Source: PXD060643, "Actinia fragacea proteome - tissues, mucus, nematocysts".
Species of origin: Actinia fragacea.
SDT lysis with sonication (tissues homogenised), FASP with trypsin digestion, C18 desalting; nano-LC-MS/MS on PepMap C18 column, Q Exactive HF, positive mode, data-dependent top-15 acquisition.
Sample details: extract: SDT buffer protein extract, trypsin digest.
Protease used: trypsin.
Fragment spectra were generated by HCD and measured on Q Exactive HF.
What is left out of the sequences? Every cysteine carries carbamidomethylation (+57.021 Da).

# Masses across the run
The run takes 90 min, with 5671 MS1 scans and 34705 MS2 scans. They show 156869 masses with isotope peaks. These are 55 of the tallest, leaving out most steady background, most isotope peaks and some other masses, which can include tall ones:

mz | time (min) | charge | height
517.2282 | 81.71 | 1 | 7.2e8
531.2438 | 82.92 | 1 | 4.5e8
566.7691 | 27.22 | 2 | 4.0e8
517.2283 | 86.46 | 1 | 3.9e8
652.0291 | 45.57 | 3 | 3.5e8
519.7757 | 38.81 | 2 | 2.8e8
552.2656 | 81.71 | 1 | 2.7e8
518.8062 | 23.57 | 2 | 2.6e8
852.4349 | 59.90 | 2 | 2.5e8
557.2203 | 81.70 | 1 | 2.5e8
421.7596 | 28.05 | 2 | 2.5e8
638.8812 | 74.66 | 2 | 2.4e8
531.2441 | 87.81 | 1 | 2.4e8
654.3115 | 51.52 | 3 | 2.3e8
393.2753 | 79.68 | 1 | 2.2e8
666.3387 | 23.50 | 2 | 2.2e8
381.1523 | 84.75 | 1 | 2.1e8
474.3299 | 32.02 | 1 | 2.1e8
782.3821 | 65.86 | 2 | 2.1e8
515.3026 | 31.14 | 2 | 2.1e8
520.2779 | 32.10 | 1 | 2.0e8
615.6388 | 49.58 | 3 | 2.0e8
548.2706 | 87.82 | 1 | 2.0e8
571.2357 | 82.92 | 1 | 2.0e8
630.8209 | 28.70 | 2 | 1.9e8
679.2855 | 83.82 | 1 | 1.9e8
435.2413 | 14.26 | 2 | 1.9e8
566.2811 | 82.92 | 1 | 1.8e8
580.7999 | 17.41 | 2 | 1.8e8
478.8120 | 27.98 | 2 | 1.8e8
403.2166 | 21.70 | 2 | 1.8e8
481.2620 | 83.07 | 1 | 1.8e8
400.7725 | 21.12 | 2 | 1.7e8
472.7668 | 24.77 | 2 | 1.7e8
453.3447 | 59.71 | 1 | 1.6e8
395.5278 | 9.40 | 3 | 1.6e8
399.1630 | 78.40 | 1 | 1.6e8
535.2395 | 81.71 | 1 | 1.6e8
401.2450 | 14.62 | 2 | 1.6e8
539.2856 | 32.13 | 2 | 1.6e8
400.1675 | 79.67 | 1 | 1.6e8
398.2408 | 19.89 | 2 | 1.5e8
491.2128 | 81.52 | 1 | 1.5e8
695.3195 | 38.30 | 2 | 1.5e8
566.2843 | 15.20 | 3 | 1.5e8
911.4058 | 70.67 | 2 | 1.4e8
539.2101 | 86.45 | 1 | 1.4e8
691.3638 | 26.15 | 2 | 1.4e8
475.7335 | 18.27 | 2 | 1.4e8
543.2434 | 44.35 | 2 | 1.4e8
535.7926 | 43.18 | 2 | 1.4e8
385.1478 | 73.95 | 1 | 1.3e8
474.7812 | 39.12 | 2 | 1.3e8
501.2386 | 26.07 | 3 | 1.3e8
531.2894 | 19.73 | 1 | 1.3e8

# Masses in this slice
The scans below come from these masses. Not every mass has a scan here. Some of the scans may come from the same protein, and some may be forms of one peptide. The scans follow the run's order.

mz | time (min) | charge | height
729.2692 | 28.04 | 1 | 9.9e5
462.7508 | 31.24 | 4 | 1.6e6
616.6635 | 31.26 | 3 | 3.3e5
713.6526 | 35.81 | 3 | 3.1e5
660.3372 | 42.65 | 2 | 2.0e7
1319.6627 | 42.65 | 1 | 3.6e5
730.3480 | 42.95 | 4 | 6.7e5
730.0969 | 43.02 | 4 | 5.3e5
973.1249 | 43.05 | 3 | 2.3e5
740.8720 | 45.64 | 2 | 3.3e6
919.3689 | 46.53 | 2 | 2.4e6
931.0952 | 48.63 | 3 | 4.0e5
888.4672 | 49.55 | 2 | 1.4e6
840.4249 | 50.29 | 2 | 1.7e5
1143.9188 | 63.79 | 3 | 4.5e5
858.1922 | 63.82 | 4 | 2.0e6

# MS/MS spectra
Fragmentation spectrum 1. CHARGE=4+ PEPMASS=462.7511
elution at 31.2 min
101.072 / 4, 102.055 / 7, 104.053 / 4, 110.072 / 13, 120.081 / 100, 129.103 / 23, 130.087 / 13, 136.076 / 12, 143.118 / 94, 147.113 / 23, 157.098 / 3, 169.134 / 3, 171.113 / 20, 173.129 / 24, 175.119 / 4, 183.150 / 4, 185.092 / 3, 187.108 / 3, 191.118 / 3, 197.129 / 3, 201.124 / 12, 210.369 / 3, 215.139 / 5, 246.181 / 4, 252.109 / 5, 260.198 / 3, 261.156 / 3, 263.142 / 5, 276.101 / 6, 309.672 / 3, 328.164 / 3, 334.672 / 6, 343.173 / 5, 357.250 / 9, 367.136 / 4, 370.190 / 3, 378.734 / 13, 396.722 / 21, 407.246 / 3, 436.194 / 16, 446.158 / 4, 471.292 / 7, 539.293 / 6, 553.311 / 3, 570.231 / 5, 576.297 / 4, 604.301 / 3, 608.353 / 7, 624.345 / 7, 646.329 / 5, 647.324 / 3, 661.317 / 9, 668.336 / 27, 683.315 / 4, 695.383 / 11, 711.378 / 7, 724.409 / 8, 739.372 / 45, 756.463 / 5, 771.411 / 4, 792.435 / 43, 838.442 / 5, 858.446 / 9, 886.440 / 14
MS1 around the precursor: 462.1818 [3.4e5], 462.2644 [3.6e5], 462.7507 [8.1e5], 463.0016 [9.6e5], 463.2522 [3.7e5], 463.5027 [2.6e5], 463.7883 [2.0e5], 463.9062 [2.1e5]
Match: AVDARPVEAFPSHNPIK - firm, 98%
Source protein: Filamin-A-like (LOC116305872, A0A6P8IWE9, Actinia tenebrosa)
Peak assignments:
101.072 / 4 ?, 102.055 / 7 immonium E, 104.053 / 4 ?, 110.072 / 13 immonium H, 120.081 / 100 immonium F, 129.103 / 23 y1-H2O, 130.087 / 13 y1-NH3, 136.076 / 12 ?, 143.118 / 94 a2, 147.113 / 23 y1, 157.098 / 3 internal PS-CO, 169.134 / 3 internal PV-CO, 171.113 / 20 b2, 173.129 / 24 ?, 175.119 / 4 ?, 183.150 / 4 ?, 185.092 / 3 internal PS, 187.108 / 3 ?, 191.118 / 3 ?, 197.129 / 3 internal PV, 201.124 / 12 ?, 210.369 / 3 ?, 215.139 / 5 ?, 246.181 / 4 ?, 252.109 / 5 internal HN, 260.198 / 3 y2, 261.156 / 3 ?, 263.142 / 5 ?, 276.101 / 6 ?, 309.672 / 3 ?, 328.164 / 3 ?, 334.672 / 6 ?, 343.173 / 5 internal DAR, 357.250 / 9 y3, 367.136 / 4 ?, 370.190 / 3 ?, 378.734 / 13 ?, 396.722 / 21 y7²⁺, 407.246 / 3 ?, 436.194 / 16 internal PSHN, 446.158 / 4 ?, 471.292 / 7 y4, 539.293 / 6 ?, 553.311 / 3 ?, 570.231 / 5 ?, 576.297 / 4 ?, 604.301 / 3 ?, 608.353 / 7 y5, 624.345 / 7 ?, 646.329 / 5 internal PSHNPI, 647.324 / 3 ?, 661.317 / 9 ?, 668.336 / 27 ?, 683.315 / 4 ?, 695.383 / 11 y6, 711.378 / 7 ?, 724.409 / 8 ?, 739.372 / 45 ?, 756.463 / 5 ?, 771.411 / 4 ?, 792.435 / 43 y7, 838.442 / 5 b8, 858.446 / 9 ?, 886.440 / 14 ?

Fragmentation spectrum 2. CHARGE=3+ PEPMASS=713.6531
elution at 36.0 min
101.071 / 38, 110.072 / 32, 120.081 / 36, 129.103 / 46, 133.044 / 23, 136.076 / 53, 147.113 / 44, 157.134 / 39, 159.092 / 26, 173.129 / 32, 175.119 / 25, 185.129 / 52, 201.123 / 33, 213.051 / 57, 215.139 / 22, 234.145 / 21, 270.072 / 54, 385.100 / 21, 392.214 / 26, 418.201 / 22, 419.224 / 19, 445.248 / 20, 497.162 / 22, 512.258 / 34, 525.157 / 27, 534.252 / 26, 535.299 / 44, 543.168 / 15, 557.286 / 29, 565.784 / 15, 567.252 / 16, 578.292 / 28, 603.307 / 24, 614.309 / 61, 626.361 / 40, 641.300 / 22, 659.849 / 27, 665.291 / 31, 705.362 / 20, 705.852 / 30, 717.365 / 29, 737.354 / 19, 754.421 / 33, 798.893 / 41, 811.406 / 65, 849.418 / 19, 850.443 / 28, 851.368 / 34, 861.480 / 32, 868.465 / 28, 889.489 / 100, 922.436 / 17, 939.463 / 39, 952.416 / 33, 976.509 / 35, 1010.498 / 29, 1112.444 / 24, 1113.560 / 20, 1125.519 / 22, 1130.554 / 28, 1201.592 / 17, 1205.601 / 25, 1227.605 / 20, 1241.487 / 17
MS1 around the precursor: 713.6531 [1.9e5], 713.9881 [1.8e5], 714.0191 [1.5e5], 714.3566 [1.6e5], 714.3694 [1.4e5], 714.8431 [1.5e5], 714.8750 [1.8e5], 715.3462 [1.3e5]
Match: DN[-17.0265]GDGTYDIGCVPKEPGPHK - fair, 75%
Source protein: Filamin-A-like (LOC116305872, A0A6P8IWE9, Actinia tenebrosa), if the peptide is right
Peak assignments:
101.071 / 38 ?, 110.072 / 32 immonium H, 120.081 / 36 ?, 129.103 / 46 y1-H2O, 133.044 / 23 immonium C(cam), 136.076 / 53 immonium Y, 147.113 / 44 y1, 157.134 / 39 ?, 159.092 / 26 ?, 173.129 / 32 ?, 175.119 / 25 ?, 185.129 / 52 ?, 201.123 / 33 ?, 213.051 / 57 b2, 215.139 / 22 ?, 234.145 / 21 ?, 270.072 / 54 b3, 385.100 / 21 b4, 392.214 / 26 ?, 418.201 / 22 ?, 419.224 / 19 ?, 445.248 / 20 y8²⁺, 497.162 / 22 ?, 512.258 / 34 ?, 525.157 / 27 b6-H2O, 534.252 / 26 ?, 535.299 / 44 y5, 543.168 / 15 b6, 557.286 / 29 ?, 565.784 / 15 ?, 567.252 / 16 ?, 578.292 / 28 ?, 603.307 / 24 y11²⁺, 614.309 / 61 ?, 626.361 / 40 ?, 641.300 / 22 ?, 659.849 / 27 y12²⁺, 665.291 / 31 ?, 705.362 / 20 ?, 705.852 / 30 ?, 717.365 / 29 y13²⁺, 737.354 / 19 ?, 754.421 / 33 ?, 798.893 / 41 y14²⁺, 811.406 / 65 ?, 849.418 / 19 y15²⁺, 850.443 / 28 ?, 851.368 / 34 ?, 861.480 / 32 ?, 868.465 / 28 ?, 889.489 / 100 y8, 922.436 / 17 ?, 939.463 / 39 ?, 952.416 / 33 ?, 976.509 / 35 ?, 1010.498 / 29 ?, 1112.444 / 24 ?, 1113.560 / 20 ?, 1125.519 / 22 ?, 1130.554 / 28 ?, 1201.592 / 17 ?, 1205.601 / 25 y11, 1227.605 / 20 ?, 1241.487 / 17 ?

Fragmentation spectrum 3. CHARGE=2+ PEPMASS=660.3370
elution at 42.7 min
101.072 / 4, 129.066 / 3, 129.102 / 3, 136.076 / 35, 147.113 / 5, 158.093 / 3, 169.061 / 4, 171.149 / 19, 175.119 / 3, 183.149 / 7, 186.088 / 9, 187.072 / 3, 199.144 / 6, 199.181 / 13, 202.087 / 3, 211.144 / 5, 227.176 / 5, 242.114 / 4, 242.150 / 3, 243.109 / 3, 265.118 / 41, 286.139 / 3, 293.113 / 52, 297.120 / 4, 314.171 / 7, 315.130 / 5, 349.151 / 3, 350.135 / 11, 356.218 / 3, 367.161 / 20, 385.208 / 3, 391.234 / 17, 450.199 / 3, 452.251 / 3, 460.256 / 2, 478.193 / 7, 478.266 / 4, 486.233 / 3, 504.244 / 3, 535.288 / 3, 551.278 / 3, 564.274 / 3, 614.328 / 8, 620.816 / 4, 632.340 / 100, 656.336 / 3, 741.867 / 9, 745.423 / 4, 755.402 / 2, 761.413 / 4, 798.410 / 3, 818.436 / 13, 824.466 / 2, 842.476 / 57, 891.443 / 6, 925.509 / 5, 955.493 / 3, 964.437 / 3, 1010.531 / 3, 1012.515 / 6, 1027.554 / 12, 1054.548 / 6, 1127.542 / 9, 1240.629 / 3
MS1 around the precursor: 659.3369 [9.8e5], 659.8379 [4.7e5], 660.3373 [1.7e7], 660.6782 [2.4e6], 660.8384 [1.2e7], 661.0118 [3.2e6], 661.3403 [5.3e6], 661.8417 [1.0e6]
Match: YEGQPIPGSPFK - firm, 99%
Source protein: Filamin-A-like (LOC116305872, A0A6P8IWE9, Actinia tenebrosa)
Peak assignments:
101.072 / 4 immonium Q, 129.066 / 3 ?, 129.102 / 3 y1-H2O, 136.076 / 35 immonium Y, 147.113 / 5 y1, 158.093 / 3 internal GQ-CO, 169.061 / 4 internal EG-H2O, 171.149 / 19 ?, 175.119 / 3 ?, 183.149 / 7 internal PI-CO, 186.088 / 9 internal GQ, 187.072 / 3 internal EG, 199.144 / 6 ?, 199.181 / 13 ?, 202.087 / 3 ?, 211.144 / 5 internal PI, 227.176 / 5 ?, 242.114 / 4 internal PGS, 242.150 / 3 ?, 243.109 / 3 ?, 265.118 / 41 a2, 286.139 / 3 ?, 293.113 / 52 b2, 297.120 / 4 internal EGQ-H2O, 314.171 / 7 ?, 315.130 / 5 internal EGQ, 349.151 / 3 ?, 350.135 / 11 b3, 356.218 / 3 ?, 367.161 / 20 ?, 385.208 / 3 ?, 391.234 / 17 y3, 450.199 / 3 a4, 452.251 / 3 internal PIPGS, 460.256 / 2 y4-H2O, 478.193 / 7 b4, 478.266 / 4 y4, 486.233 / 3 internal PGSPF, 504.244 / 3 ?, 535.288 / 3 y5, 551.278 / 3 ?, 564.274 / 3 ?, 614.328 / 8 y6-H2O, 620.816 / 4 ?, 632.340 / 100 y6, 656.336 / 3 ?, 741.867 / 9 ?, 745.423 / 4 y7, 755.402 / 2 ?, 761.413 / 4 ?, 798.410 / 3 ?, 818.436 / 13 ?, 824.466 / 2 y8-H2O, 842.476 / 57 y8, 891.443 / 6 ?, 925.509 / 5 ?, 955.493 / 3 ?, 964.437 / 3 ?, 1010.531 / 3 y10-NH3, 1012.515 / 6 ?, 1027.554 / 12 y10, 1054.548 / 6 ?, 1127.542 / 9 ?, 1240.629 / 3 ?

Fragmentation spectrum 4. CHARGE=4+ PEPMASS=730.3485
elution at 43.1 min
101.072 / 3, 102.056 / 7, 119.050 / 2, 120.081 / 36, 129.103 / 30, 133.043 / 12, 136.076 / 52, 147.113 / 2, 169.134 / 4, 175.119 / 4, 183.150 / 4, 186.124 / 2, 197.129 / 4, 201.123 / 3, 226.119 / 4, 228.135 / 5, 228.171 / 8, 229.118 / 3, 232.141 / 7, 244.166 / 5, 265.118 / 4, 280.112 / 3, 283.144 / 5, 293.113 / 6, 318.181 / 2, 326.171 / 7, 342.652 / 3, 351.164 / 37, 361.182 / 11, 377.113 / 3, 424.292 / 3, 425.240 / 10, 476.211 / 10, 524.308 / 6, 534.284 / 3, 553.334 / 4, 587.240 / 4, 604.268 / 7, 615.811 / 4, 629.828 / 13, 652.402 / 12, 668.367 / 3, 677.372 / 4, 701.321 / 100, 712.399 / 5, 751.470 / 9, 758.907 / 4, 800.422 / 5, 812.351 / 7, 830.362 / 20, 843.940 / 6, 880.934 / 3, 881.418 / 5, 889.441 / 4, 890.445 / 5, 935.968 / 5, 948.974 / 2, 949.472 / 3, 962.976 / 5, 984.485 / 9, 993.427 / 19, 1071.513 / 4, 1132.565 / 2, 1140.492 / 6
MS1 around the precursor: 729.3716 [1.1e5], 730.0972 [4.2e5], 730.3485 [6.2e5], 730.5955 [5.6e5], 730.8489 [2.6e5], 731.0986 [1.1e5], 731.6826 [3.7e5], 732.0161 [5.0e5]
Match: KVPVEVVSNKDGTYTCFYEPQDEGR isolated at M+1 - firm, 99%
Source protein: Filamin-A-like (LOC116305872, A0A6P8IWE9, Actinia tenebrosa)
Peak assignments:
101.072 / 3 immonium Q, 102.056 / 7 immonium E, 119.050 / 2 ?, 120.081 / 36 immonium F, 129.103 / 30 ?, 133.043 / 12 immonium C(cam), 136.076 / 52 immonium Y, 147.113 / 2 ?, 169.134 / 4 internal VP-CO, 175.119 / 4 y1, 183.150 / 4 ?, 186.124 / 2 ?, 197.129 / 4 internal VP, 201.123 / 3 internal VE-CO, 226.119 / 4 internal PQ, 228.135 / 5 ?, 228.171 / 8 b2, 229.118 / 3 internal VE, 232.141 / 7 y2, 244.166 / 5 ?, 265.118 / 4 internal TY, 280.112 / 3 ?, 283.144 / 5 ?, 293.113 / 6 internal YE, 318.181 / 2 ?, 326.171 / 7 internal PVE, 342.652 / 3 y6-NH3²⁺, 351.164 / 37 y6²⁺, 361.182 / 11 y3, 377.113 / 3 ?, 424.292 / 3 b4, 425.240 / 10 internal VPVE, 476.211 / 10 y4, 524.308 / 6 internal PVEVV, 534.284 / 3 ?, 553.334 / 4 b5, 587.240 / 4 y5-NH3, 604.268 / 7 y5, 615.811 / 4 ?, 629.828 / 13 ?, 652.402 / 12 b6, 668.367 / 3 b13-H2O²⁺, 677.372 / 4 b13²⁺, 701.321 / 100 y6, 712.399 / 5 ?, 751.470 / 9 b7, 758.907 / 4 b14²⁺, 800.422 / 5 b15-H2O²⁺, 812.351 / 7 y7-H2O, 830.362 / 20 y7, 843.940 / 6 ?, 880.934 / 3 b16-NH3²⁺, 881.418 / 5 ?, 889.441 / 4 b16²⁺, 890.445 / 5 ?, 935.968 / 5 ?, 948.974 / 2 ?, 949.472 / 3 ?, 962.976 / 5 b17²⁺, 984.485 / 9 ?, 993.427 / 19 y8, 1071.513 / 4 ?, 1132.565 / 2 ?, 1140.492 / 6 y9

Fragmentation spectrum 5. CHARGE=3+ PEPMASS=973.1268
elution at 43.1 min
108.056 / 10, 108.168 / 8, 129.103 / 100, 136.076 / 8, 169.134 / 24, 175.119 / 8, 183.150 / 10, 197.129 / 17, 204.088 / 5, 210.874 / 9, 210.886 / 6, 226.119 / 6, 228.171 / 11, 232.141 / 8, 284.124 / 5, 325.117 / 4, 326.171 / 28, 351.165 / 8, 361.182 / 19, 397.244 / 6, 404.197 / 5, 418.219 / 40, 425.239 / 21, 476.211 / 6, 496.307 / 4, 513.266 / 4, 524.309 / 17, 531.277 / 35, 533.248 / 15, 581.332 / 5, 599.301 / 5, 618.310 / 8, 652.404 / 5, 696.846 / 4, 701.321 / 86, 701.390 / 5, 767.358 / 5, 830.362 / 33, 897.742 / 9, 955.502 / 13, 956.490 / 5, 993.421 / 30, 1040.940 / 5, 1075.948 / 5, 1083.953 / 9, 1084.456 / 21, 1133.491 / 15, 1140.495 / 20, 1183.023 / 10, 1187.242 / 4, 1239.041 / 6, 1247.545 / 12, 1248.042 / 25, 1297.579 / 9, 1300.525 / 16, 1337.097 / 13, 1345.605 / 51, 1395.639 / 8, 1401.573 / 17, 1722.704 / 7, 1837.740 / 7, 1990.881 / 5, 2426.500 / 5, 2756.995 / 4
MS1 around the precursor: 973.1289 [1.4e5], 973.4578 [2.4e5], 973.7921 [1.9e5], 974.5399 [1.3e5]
Match: KVPVEVVSNKDGTYTCFYEPQDEGR - firm, 99%
Source protein: Filamin-A-like (LOC116305872, A0A6P8IWE9, Actinia tenebrosa)
Peak assignments:
108.056 / 10 ?, 108.168 / 8 ?, 129.103 / 100 ?, 136.076 / 8 immonium Y, 169.134 / 24 internal VP-CO, 175.119 / 8 y1, 183.150 / 10 ?, 197.129 / 17 internal VP, 204.088 / 5 ?, 210.874 / 9 ?, 210.886 / 6 ?, 226.119 / 6 internal PQ, 228.171 / 11 b2, 232.141 / 8 y2, 284.124 / 5 ?, 325.117 / 4 ?, 326.171 / 28 internal PVE, 351.165 / 8 y6²⁺, 361.182 / 19 y3, 397.244 / 6 ?, 404.197 / 5 ?, 418.219 / 40 ?, 425.239 / 21 internal VPVE, 476.211 / 6 y4, 496.307 / 4 ?, 513.266 / 4 ?, 524.309 / 17 internal PVEVV, 531.277 / 35 ?, 533.248 / 15 ?, 581.332 / 5 ?, 599.301 / 5 ?, 618.310 / 8 ?, 652.404 / 5 b6, 696.846 / 4 ?, 701.321 / 86 y6, 701.390 / 5 ?, 767.358 / 5 ?, 830.362 / 33 y7, 897.742 / 9 ?, 955.502 / 13 ?, 956.490 / 5 ?, 993.421 / 30 y8, 1040.940 / 5 ?, 1075.948 / 5 ?, 1083.953 / 9 y18²⁺, 1084.456 / 21 y18²⁺ isotope, 1133.491 / 15 y19²⁺, 1140.495 / 20 y9, 1183.023 / 10 y20²⁺, 1187.242 / 4 ?, 1239.041 / 6 y21-NH3²⁺, 1247.545 / 12 y21²⁺, 1248.042 / 25 y21²⁺ isotope, 1297.579 / 9 ?, 1300.525 / 16 y10, 1337.097 / 13 y23-NH3²⁺, 1345.605 / 51 y23²⁺, 1395.639 / 8 ?, 1401.573 / 17 y11, 1722.704 / 7 y14, 1837.740 / 7 y15, 1990.881 / 5 ?, 2426.500 / 5 ?, 2756.995 / 4 ?

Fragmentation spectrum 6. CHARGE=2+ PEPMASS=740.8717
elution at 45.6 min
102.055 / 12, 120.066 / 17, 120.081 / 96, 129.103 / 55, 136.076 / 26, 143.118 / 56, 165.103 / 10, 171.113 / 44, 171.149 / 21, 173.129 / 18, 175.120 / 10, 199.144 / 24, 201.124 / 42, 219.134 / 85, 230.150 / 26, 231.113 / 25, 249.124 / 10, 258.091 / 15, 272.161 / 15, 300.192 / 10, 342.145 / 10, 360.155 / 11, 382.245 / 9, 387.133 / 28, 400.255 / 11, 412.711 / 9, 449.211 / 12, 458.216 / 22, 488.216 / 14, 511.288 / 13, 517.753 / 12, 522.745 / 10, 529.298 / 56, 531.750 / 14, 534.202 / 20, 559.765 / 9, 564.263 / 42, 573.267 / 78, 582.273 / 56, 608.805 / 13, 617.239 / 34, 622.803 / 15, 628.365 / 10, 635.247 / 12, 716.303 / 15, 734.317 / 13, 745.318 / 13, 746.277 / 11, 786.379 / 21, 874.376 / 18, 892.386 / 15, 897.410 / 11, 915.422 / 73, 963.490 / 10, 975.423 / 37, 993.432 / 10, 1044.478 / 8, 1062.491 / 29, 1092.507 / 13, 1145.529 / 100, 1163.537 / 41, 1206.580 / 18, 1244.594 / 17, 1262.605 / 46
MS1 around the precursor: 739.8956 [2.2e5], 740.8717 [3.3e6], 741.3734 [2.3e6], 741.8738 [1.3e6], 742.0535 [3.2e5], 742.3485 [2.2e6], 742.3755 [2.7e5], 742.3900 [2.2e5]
Match: GLTKEPCEFTVVT - firm, 99%
Source protein: Filamin-A-like (LOC116305872, A0A6P8IWE9, Actinia tenebrosa)
Peak assignments:
102.055 / 12 y1-H2O, 120.066 / 17 y1, 120.081 / 96 immonium F, 129.103 / 55 ?, 136.076 / 26 ?, 143.118 / 56 a2, 165.103 / 10 ?, 171.113 / 44 b2, 171.149 / 21 internal VV-CO, 173.129 / 18 ?, 175.120 / 10 ?, 199.144 / 24 internal VV, 201.124 / 42 y2-H2O, 219.134 / 85 y2, 230.150 / 26 internal TK, 231.113 / 25 internal FT-H2O, 249.124 / 10 internal FT, 258.091 / 15 internal PC, 272.161 / 15 b3, 300.192 / 10 y3-H2O, 342.145 / 10 ?, 360.155 / 11 ?, 382.245 / 9 b4-H2O, 387.133 / 28 internal EPC, 400.255 / 11 b4, 412.711 / 9 ?, 449.211 / 12 b8-H2O²⁺, 458.216 / 22 b8²⁺, 488.216 / 14 ?, 511.288 / 13 b5-H2O, 517.753 / 12 ?, 522.745 / 10 b9-H2O²⁺, 529.298 / 56 b5, 531.750 / 14 b9²⁺, 534.202 / 20 internal PCEF, 559.765 / 9 ?, 564.263 / 42 ?, 573.267 / 78 b10-H2O²⁺, 582.273 / 56 b10²⁺, 608.805 / 13 ?, 617.239 / 34 ?, 622.803 / 15 b11-H2O²⁺, 628.365 / 10 ?, 635.247 / 12 internal PCEFT, 716.303 / 15 ?, 734.317 / 13 internal PCEFTV, 745.318 / 13 ?, 746.277 / 11 ?, 786.379 / 21 b7, 874.376 / 18 ?, 892.386 / 15 ?, 897.410 / 11 b8-H2O, 915.422 / 73 b8, 963.490 / 10 ?, 975.423 / 37 ?, 993.432 / 10 ?, 1044.478 / 8 b9-H2O, 1062.491 / 29 b9, 1092.507 / 13 ?, 1145.529 / 100 b10-H2O, 1163.537 / 41 b10, 1206.580 / 18 ?, 1244.594 / 17 b11-H2O, 1262.605 / 46 b11

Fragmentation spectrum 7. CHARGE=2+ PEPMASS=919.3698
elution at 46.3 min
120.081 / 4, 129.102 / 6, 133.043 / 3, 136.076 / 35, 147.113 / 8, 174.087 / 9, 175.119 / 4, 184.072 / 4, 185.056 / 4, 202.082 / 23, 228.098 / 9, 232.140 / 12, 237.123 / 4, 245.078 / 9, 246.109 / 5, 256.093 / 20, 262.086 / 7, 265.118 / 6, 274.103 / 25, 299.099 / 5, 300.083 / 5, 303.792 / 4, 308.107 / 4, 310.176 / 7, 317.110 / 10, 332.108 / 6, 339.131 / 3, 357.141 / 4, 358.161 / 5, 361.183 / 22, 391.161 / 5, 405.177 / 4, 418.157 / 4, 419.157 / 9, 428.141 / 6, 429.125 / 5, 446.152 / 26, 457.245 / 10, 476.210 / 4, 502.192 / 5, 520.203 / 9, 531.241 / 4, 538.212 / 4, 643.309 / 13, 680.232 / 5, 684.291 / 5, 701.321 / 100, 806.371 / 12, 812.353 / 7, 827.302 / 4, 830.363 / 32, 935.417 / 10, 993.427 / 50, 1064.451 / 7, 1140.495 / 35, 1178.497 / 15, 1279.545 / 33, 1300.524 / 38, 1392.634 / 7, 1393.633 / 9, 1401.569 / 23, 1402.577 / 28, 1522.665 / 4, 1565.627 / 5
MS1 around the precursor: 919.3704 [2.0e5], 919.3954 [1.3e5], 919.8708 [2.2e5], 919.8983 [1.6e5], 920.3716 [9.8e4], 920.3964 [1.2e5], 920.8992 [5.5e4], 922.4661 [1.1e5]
Relative to scan 5, this peptide measures about 1079.63 Da lighter. Shared peaks include that scan's y3, y4, y6, y7, y8, y9, y10 and y11.
Match: DGTYTCFYEPQDEGR - firm, 99%
Source protein: Filamin-A-like (LOC116305872, A0A6P8IWE9, Actinia tenebrosa)
Peak assignments:
120.081 / 4 immonium F, 129.102 / 6 ?, 133.043 / 3 immonium C(cam), 136.076 / 35 immonium Y, 147.113 / 8 ?, 174.087 / 9 ?, 175.119 / 4 y1, 184.072 / 4 ?, 185.056 / 4 ?, 202.082 / 23 ?, 228.098 / 9 ?, 232.140 / 12 y2, 237.123 / 4 internal TY-CO, 245.078 / 9 internal DE, 246.109 / 5 a3, 256.093 / 20 b3-H2O, 262.086 / 7 internal TC, 265.118 / 6 internal TY, 274.103 / 25 b3, 299.099 / 5 ?, 300.083 / 5 ?, 303.792 / 4 ?, 308.107 / 4 internal CF, 310.176 / 7 ?, 317.110 / 10 ?, 332.108 / 6 ?, 339.131 / 3 ?, 357.141 / 4 ?, 358.161 / 5 ?, 361.183 / 22 y3, 391.161 / 5 ?, 405.177 / 4 ?, 418.157 / 4 ?, 419.157 / 9 b4-H2O, 428.141 / 6 ?, 429.125 / 5 ?, 446.152 / 26 ?, 457.245 / 10 ?, 476.210 / 4 y4, 502.192 / 5 ?, 520.203 / 9 b5-H2O, 531.241 / 4 ?, 538.212 / 4 b5, 643.309 / 13 ?, 680.232 / 5 b6-H2O, 684.291 / 5 y6-NH3, 701.321 / 100 y6, 806.371 / 12 ?, 812.353 / 7 y7-H2O, 827.302 / 4 b7-H2O, 830.363 / 32 y7, 935.417 / 10 ?, 993.427 / 50 y8, 1064.451 / 7 ?, 1140.495 / 35 y9, 1178.497 / 15 ?, 1279.545 / 33 ?, 1300.524 / 38 y10, 1392.634 / 7 ?, 1393.633 / 9 ?, 1401.569 / 23 y11, 1402.577 / 28 y11 isotope, 1522.665 / 4 ?, 1565.627 / 5 ?
Probable co-eluting peptide: NSDEITNEEYGEFYK, charge 2, m/z 919.39; its peaks: 147.11 [y1] | 202.08 [b2] | 310.18 [y2] | 317.11 [b3] | 446.15 [b4] | 457.25 [y3] | 643.31 [y5] | 806.37 [y6] | 935.42 [y7] | 1064.45 [y8] | 1178.50 [y9] | 1279.55 [y10] | 1392.63 [y11]

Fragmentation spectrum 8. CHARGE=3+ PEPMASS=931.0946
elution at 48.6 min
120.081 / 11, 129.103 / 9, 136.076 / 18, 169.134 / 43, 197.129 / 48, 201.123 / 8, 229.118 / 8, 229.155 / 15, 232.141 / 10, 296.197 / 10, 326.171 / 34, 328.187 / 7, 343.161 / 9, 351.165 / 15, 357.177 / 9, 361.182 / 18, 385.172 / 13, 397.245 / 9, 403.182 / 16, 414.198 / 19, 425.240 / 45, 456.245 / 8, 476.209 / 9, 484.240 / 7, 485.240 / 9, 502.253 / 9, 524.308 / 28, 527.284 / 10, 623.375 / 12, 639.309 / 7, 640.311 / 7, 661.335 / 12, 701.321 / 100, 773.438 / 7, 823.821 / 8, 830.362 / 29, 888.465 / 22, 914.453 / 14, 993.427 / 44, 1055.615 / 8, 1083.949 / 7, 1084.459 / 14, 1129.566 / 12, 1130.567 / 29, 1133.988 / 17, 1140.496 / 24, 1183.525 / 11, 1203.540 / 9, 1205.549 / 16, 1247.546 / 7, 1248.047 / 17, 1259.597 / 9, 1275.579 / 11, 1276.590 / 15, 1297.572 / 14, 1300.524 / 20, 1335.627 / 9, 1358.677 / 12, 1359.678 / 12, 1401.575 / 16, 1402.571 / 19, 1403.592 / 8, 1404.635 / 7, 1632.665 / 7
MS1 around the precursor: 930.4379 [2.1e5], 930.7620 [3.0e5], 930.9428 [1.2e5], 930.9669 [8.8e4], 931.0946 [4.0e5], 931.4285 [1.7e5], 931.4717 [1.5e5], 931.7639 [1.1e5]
Match: VPVEVVSN[+0.9840]KDGTYTCFYEPQDEGR isolated at M+1 - good, 90%
Source protein: Filamin-A-like (LOC116305872, A0A6P8IWE9, Actinia tenebrosa)
Peak assignments:
120.081 / 11 immonium F, 129.103 / 9 ?, 136.076 / 18 immonium Y, 169.134 / 43 a2, 197.129 / 48 b2, 201.123 / 8 internal VE-CO, 229.118 / 8 internal VE, 229.155 / 15 ?, 232.141 / 10 y2, 296.197 / 10 b3, 326.171 / 34 internal PVE, 328.187 / 7 internal VEV, 343.161 / 9 ?, 351.165 / 15 y6²⁺, 357.177 / 9 ?, 361.182 / 18 y3, 385.172 / 13 ?, 397.245 / 9 a4, 403.182 / 16 ?, 414.198 / 19 ?, 425.240 / 45 b4, 456.245 / 8 ?, 476.209 / 9 y4, 484.240 / 7 ?, 485.240 / 9 ?, 502.253 / 9 ?, 524.308 / 28 b5, 527.284 / 10 ?, 623.375 / 12 b6, 639.309 / 7 ?, 640.311 / 7 ?, 661.335 / 12 ?, 701.321 / 100 y6, 773.438 / 7 ?, 823.821 / 8 ?, 830.362 / 29 y7, 888.465 / 22 ?, 914.453 / 14 ?, 993.427 / 44 y8, 1055.615 / 8 ?, 1083.949 / 7 ?, 1084.459 / 14 y18²⁺, 1129.566 / 12 ?, 1130.567 / 29 ?, 1133.988 / 17 y19²⁺, 1140.496 / 24 y9, 1183.525 / 11 y20²⁺, 1203.540 / 9 ?, 1205.549 / 16 ?, 1247.546 / 7 ?, 1248.047 / 17 y21²⁺, 1259.597 / 9 ?, 1275.579 / 11 ?, 1276.590 / 15 ?, 1297.572 / 14 y22²⁺, 1300.524 / 20 y10, 1335.627 / 9 ?, 1358.677 / 12 ?, 1359.678 / 12 ?, 1401.575 / 16 y11, 1402.571 / 19 y11 isotope, 1403.592 / 8 ?, 1404.635 / 7 ?, 1632.665 / 7 ?

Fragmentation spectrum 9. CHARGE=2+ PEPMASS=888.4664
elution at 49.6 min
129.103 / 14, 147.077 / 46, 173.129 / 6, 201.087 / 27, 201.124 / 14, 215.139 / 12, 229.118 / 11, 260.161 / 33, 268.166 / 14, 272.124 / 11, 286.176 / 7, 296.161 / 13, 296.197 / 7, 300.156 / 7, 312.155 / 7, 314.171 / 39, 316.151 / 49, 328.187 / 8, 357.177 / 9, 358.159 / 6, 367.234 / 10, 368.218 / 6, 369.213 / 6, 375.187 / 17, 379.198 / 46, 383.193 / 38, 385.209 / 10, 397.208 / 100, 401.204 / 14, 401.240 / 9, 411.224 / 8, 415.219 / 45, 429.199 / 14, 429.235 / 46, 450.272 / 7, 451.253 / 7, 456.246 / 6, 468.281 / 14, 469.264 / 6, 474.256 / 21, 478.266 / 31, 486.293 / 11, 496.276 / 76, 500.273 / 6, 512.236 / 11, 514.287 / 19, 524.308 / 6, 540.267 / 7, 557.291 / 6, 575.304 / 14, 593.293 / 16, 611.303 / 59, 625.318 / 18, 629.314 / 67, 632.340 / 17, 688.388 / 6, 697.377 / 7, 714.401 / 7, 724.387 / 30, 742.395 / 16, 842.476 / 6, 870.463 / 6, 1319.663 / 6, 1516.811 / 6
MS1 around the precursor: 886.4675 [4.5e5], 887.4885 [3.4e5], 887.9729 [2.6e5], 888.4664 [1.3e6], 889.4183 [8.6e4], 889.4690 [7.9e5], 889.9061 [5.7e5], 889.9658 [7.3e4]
Match: LDVKYEGQPIPGSPFK isolated at M+1 - tentative, 40%
Source protein: Filamin-A-like (LOC116305872, A0A6P8IWE9, Actinia tenebrosa), if the peptide is right
Peak assignments:
129.103 / 14 y1-H2O, 147.077 / 46 ?, 173.129 / 6 ?, 201.087 / 27 ?, 201.124 / 14 a2, 215.139 / 12 ?, 229.118 / 11 b2, 260.161 / 33 ?, 268.166 / 14 ?, 272.124 / 11 ?, 286.176 / 7 ?, 296.161 / 13 ?, 296.197 / 7 ?, 300.156 / 7 ?, 312.155 / 7 ?, 314.171 / 39 ?, 316.151 / 49 ?, 328.187 / 8 b3, 357.177 / 9 ?, 358.159 / 6 ?, 367.234 / 10 ?, 368.218 / 6 ?, 369.213 / 6 ?, 375.187 / 17 ?, 379.198 / 46 ?, 383.193 / 38 ?, 385.209 / 10 ?, 397.208 / 100 ?, 401.204 / 14 ?, 401.240 / 9 ?, 411.224 / 8 ?, 415.219 / 45 ?, 429.199 / 14 ?, 429.235 / 46 ?, 450.272 / 7 ?, 451.253 / 7 ?, 456.246 / 6 ?, 468.281 / 14 ?, 469.264 / 6 ?, 474.256 / 21 ?, 478.266 / 31 y4, 486.293 / 11 ?, 496.276 / 76 ?, 500.273 / 6 ?, 512.236 / 11 ?, 514.287 / 19 y10²⁺, 524.308 / 6 ?, 540.267 / 7 ?, 557.291 / 6 ?, 575.304 / 14 ?, 593.293 / 16 ?, 611.303 / 59 ?, 625.318 / 18 ?, 629.314 / 67 ?, 632.340 / 17 y6, 688.388 / 6 ?, 697.377 / 7 ?, 714.401 / 7 ?, 724.387 / 30 y13²⁺, 742.395 / 16 ?, 842.476 / 6 y8, 870.463 / 6 ?, 1319.663 / 6 y12, 1516.811 / 6 ?

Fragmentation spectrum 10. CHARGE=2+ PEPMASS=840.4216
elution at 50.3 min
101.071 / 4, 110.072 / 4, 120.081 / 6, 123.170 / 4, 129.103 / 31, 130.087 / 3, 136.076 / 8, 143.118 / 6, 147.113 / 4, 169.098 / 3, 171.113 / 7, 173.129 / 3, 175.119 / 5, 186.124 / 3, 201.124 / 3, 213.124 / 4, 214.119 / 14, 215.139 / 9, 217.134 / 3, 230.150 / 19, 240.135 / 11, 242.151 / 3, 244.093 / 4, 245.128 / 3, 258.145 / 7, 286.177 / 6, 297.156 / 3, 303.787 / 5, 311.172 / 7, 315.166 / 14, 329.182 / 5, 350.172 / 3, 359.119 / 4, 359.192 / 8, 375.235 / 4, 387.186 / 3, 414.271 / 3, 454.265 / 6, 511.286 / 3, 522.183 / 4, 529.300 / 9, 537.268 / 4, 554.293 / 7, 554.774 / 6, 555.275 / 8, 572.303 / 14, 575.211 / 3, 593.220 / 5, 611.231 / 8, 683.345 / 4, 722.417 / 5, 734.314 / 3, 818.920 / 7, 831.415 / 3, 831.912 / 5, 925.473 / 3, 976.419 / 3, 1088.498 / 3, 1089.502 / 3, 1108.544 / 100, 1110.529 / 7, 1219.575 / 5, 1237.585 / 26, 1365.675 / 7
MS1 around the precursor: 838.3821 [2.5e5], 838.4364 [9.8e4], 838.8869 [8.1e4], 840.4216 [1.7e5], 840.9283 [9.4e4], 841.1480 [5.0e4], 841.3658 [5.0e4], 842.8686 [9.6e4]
Match: [+43.0058]-GLTKEPCEFTVVTR - good, 85%
Source protein: Filamin-A-like (LOC116305872, A0A6P8IWE9, Actinia tenebrosa)
Peak assignments:
101.071 / 4 ?, 110.072 / 4 ?, 120.081 / 6 immonium F, 123.170 / 4 ?, 129.103 / 31 ?, 130.087 / 3 ?, 136.076 / 8 ?, 143.118 / 6 ?, 147.113 / 4 ?, 169.098 / 3 ?, 171.113 / 7 ?, 173.129 / 3 internal TV-CO, 175.119 / 5 y1, 186.124 / 3 a2, 201.124 / 3 internal TV, 213.124 / 4 ?, 214.119 / 14 b2, 215.139 / 9 internal LT, 217.134 / 3 ?, 230.150 / 19 internal TK, 240.135 / 11 internal KE-H2O, 242.151 / 3 ?, 244.093 / 4 ?, 245.128 / 3 ?, 258.145 / 7 internal KE, 286.177 / 6 ?, 297.156 / 3 b3-H2O, 303.787 / 5 ?, 311.172 / 7 ?, 315.166 / 14 b3, 329.182 / 5 ?, 350.172 / 3 ?, 359.119 / 4 ?, 359.192 / 8 internal TKE, 375.235 / 4 y3, 387.186 / 3 ?, 414.271 / 3 ?, 454.265 / 6 ?, 511.286 / 3 ?, 522.183 / 4 ?, 529.300 / 9 ?, 537.268 / 4 ?, 554.293 / 7 b5-H2O, 554.774 / 6 y9²⁺, 555.275 / 8 b5-NH3, 572.303 / 14 b5, 575.211 / 3 ?, 593.220 / 5 ?, 611.231 / 8 ?, 683.345 / 4 y11²⁺, 722.417 / 5 y6, 734.314 / 3 internal PCEFTV, 818.920 / 7 ?, 831.415 / 3 p-H2O²⁺, 831.912 / 5 p-NH3²⁺, 925.473 / 3 ?, 976.419 / 3 ?, 1088.498 / 3 ?, 1089.502 / 3 ?, 1108.544 / 100 y9, 1110.529 / 7 ?, 1219.575 / 5 y10-H2O, 1237.585 / 26 y10, 1365.675 / 7 y11

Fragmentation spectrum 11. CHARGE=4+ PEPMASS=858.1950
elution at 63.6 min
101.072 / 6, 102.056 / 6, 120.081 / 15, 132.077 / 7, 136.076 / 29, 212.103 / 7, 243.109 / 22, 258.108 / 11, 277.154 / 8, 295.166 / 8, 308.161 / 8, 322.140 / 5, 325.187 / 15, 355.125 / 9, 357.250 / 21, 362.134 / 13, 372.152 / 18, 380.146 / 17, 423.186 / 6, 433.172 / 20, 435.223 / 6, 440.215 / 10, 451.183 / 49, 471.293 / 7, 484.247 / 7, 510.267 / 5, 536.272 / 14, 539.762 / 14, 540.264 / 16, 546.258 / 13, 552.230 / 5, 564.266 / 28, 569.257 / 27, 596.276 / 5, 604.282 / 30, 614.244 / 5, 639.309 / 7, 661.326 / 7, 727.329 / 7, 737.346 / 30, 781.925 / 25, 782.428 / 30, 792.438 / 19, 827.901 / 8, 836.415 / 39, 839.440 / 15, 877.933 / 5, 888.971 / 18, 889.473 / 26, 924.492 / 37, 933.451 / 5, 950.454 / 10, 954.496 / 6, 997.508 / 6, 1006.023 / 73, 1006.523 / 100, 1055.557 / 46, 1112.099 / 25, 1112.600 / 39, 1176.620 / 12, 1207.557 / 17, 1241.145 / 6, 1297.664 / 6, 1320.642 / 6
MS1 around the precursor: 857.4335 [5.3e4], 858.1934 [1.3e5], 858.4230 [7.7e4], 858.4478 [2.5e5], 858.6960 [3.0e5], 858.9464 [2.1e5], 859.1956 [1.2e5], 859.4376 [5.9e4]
Relative to scan 1, the neutral mass is about 1581.78 Da heavier. The peaks in common include that scan's y3, y4 and y7.
Match: NPIDEPAVNQELVYAVDARPVEAFPSHNPIK - good, 95%
Source protein: Filamin-A-like (LOC116305872, A0A6P8IWE9, Actinia tenebrosa)
Peak assignments:
101.072 / 6 immonium Q, 102.056 / 6 immonium E, 120.081 / 15 immonium F, 132.077 / 7 ?, 136.076 / 29 immonium Y, 212.103 / 7 b2, 243.109 / 22 internal NQ, 258.108 / 11 internal QE, 277.154 / 8 ?, 295.166 / 8 ?, 308.161 / 8 b3-NH3, 322.140 / 5 ?, 325.187 / 15 b3, 355.125 / 9 ?, 357.250 / 21 y3, 362.134 / 13 ?, 372.152 / 18 internal NQE, 380.146 / 17 ?, 423.186 / 6 b4-NH3, 433.172 / 20 ?, 435.223 / 6 ?, 440.215 / 10 b4, 451.183 / 49 ?, 471.293 / 7 y4, 484.247 / 7 ?, 510.267 / 5 internal PAVNQ, 536.272 / 14 ?, 539.762 / 14 ?, 540.264 / 16 ?, 546.258 / 13 ?, 552.230 / 5 b5-NH3, 564.266 / 28 ?, 569.257 / 27 b5, 596.276 / 5 ?, 604.282 / 30 ?, 614.244 / 5 ?, 639.309 / 7 internal PAVNQE, 661.326 / 7 ?, 727.329 / 7 ?, 737.346 / 30 b7, 781.925 / 25 y14²⁺, 782.428 / 30 y14²⁺ isotope, 792.438 / 19 y7, 827.901 / 8 ?, 836.415 / 39 b8, 839.440 / 15 y15²⁺, 877.933 / 5 ?, 888.971 / 18 y16²⁺, 889.473 / 26 y16²⁺ isotope, 924.492 / 37 y17²⁺, 933.451 / 5 ?, 950.454 / 10 b9, 954.496 / 6 y26³⁺, 997.508 / 6 y27³⁺, 1006.023 / 73 y18²⁺, 1006.523 / 100 y18²⁺ isotope, 1055.557 / 46 y19²⁺, 1112.099 / 25 y20²⁺, 1112.600 / 39 y20²⁺ isotope, 1176.620 / 12 y21²⁺, 1207.557 / 17 b11, 1241.145 / 6 ?, 1297.664 / 6 y23²⁺, 1320.642 / 6 b12

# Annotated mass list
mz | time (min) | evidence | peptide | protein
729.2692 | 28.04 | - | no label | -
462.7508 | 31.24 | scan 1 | AVDARPVEAFPSHNPIK | Filamin-A-like (A0A6P8IWE9)
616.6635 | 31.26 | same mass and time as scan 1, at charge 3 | AVDARPVEAFPSHNPIK | Filamin-A-like (A0A6P8IWE9)
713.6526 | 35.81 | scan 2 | DN[-17.0265]GDGTYDIGCVPKEPGPHK (uncertain) | Filamin-A-like (A0A6P8IWE9), if the peptide is right
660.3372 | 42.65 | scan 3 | YEGQPIPGSPFK | Filamin-A-like (A0A6P8IWE9)
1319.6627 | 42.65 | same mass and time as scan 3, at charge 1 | YEGQPIPGSPFK | Filamin-A-like (A0A6P8IWE9)
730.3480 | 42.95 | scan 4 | KVPVEVVSNKDGTYTCFYEPQDEGR isolated at M+1 | Filamin-A-like (A0A6P8IWE9)
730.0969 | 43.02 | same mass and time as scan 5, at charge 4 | KVPVEVVSNKDGTYTCFYEPQDEGR | Filamin-A-like (A0A6P8IWE9)
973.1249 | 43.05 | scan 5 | KVPVEVVSNKDGTYTCFYEPQDEGR | Filamin-A-like (A0A6P8IWE9)
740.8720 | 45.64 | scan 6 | GLTKEPCEFTVVT | Filamin-A-like (A0A6P8IWE9)
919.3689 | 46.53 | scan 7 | DGTYTCFYEPQDEGR | Filamin-A-like (A0A6P8IWE9)
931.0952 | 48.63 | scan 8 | VPVEVVSN[+0.9840]KDGTYTCFYEPQDEGR isolated at M+1 | Filamin-A-like (A0A6P8IWE9)
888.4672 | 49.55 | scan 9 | LDVKYEGQPIPGSPFK isolated at M+1 (only a guess) | Filamin-A-like (A0A6P8IWE9), if the peptide is right
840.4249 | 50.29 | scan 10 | [+43.0058]-GLTKEPCEFTVVTR | Filamin-A-like (A0A6P8IWE9)
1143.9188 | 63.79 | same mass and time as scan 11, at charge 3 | NPIDEPAVNQELVYAVDARPVEAFPSHNPIK | Filamin-A-like (A0A6P8IWE9)
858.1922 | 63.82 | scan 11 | NPIDEPAVNQELVYAVDARPVEAFPSHNPIK | Filamin-A-like (A0A6P8IWE9)

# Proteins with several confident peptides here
- Scans 1, 3, 4, 5, 6, 7, 8, 10 and 11: 8 peptides of Filamin-A-like (LOC116305872, A0A6P8IWE9, Actinia tenebrosa). These scans cover residues 1466-1490, 1526-1556, 1597-1608 and 1629-1642 of its 2923 residues. Scans 2 and 9 may belong here too.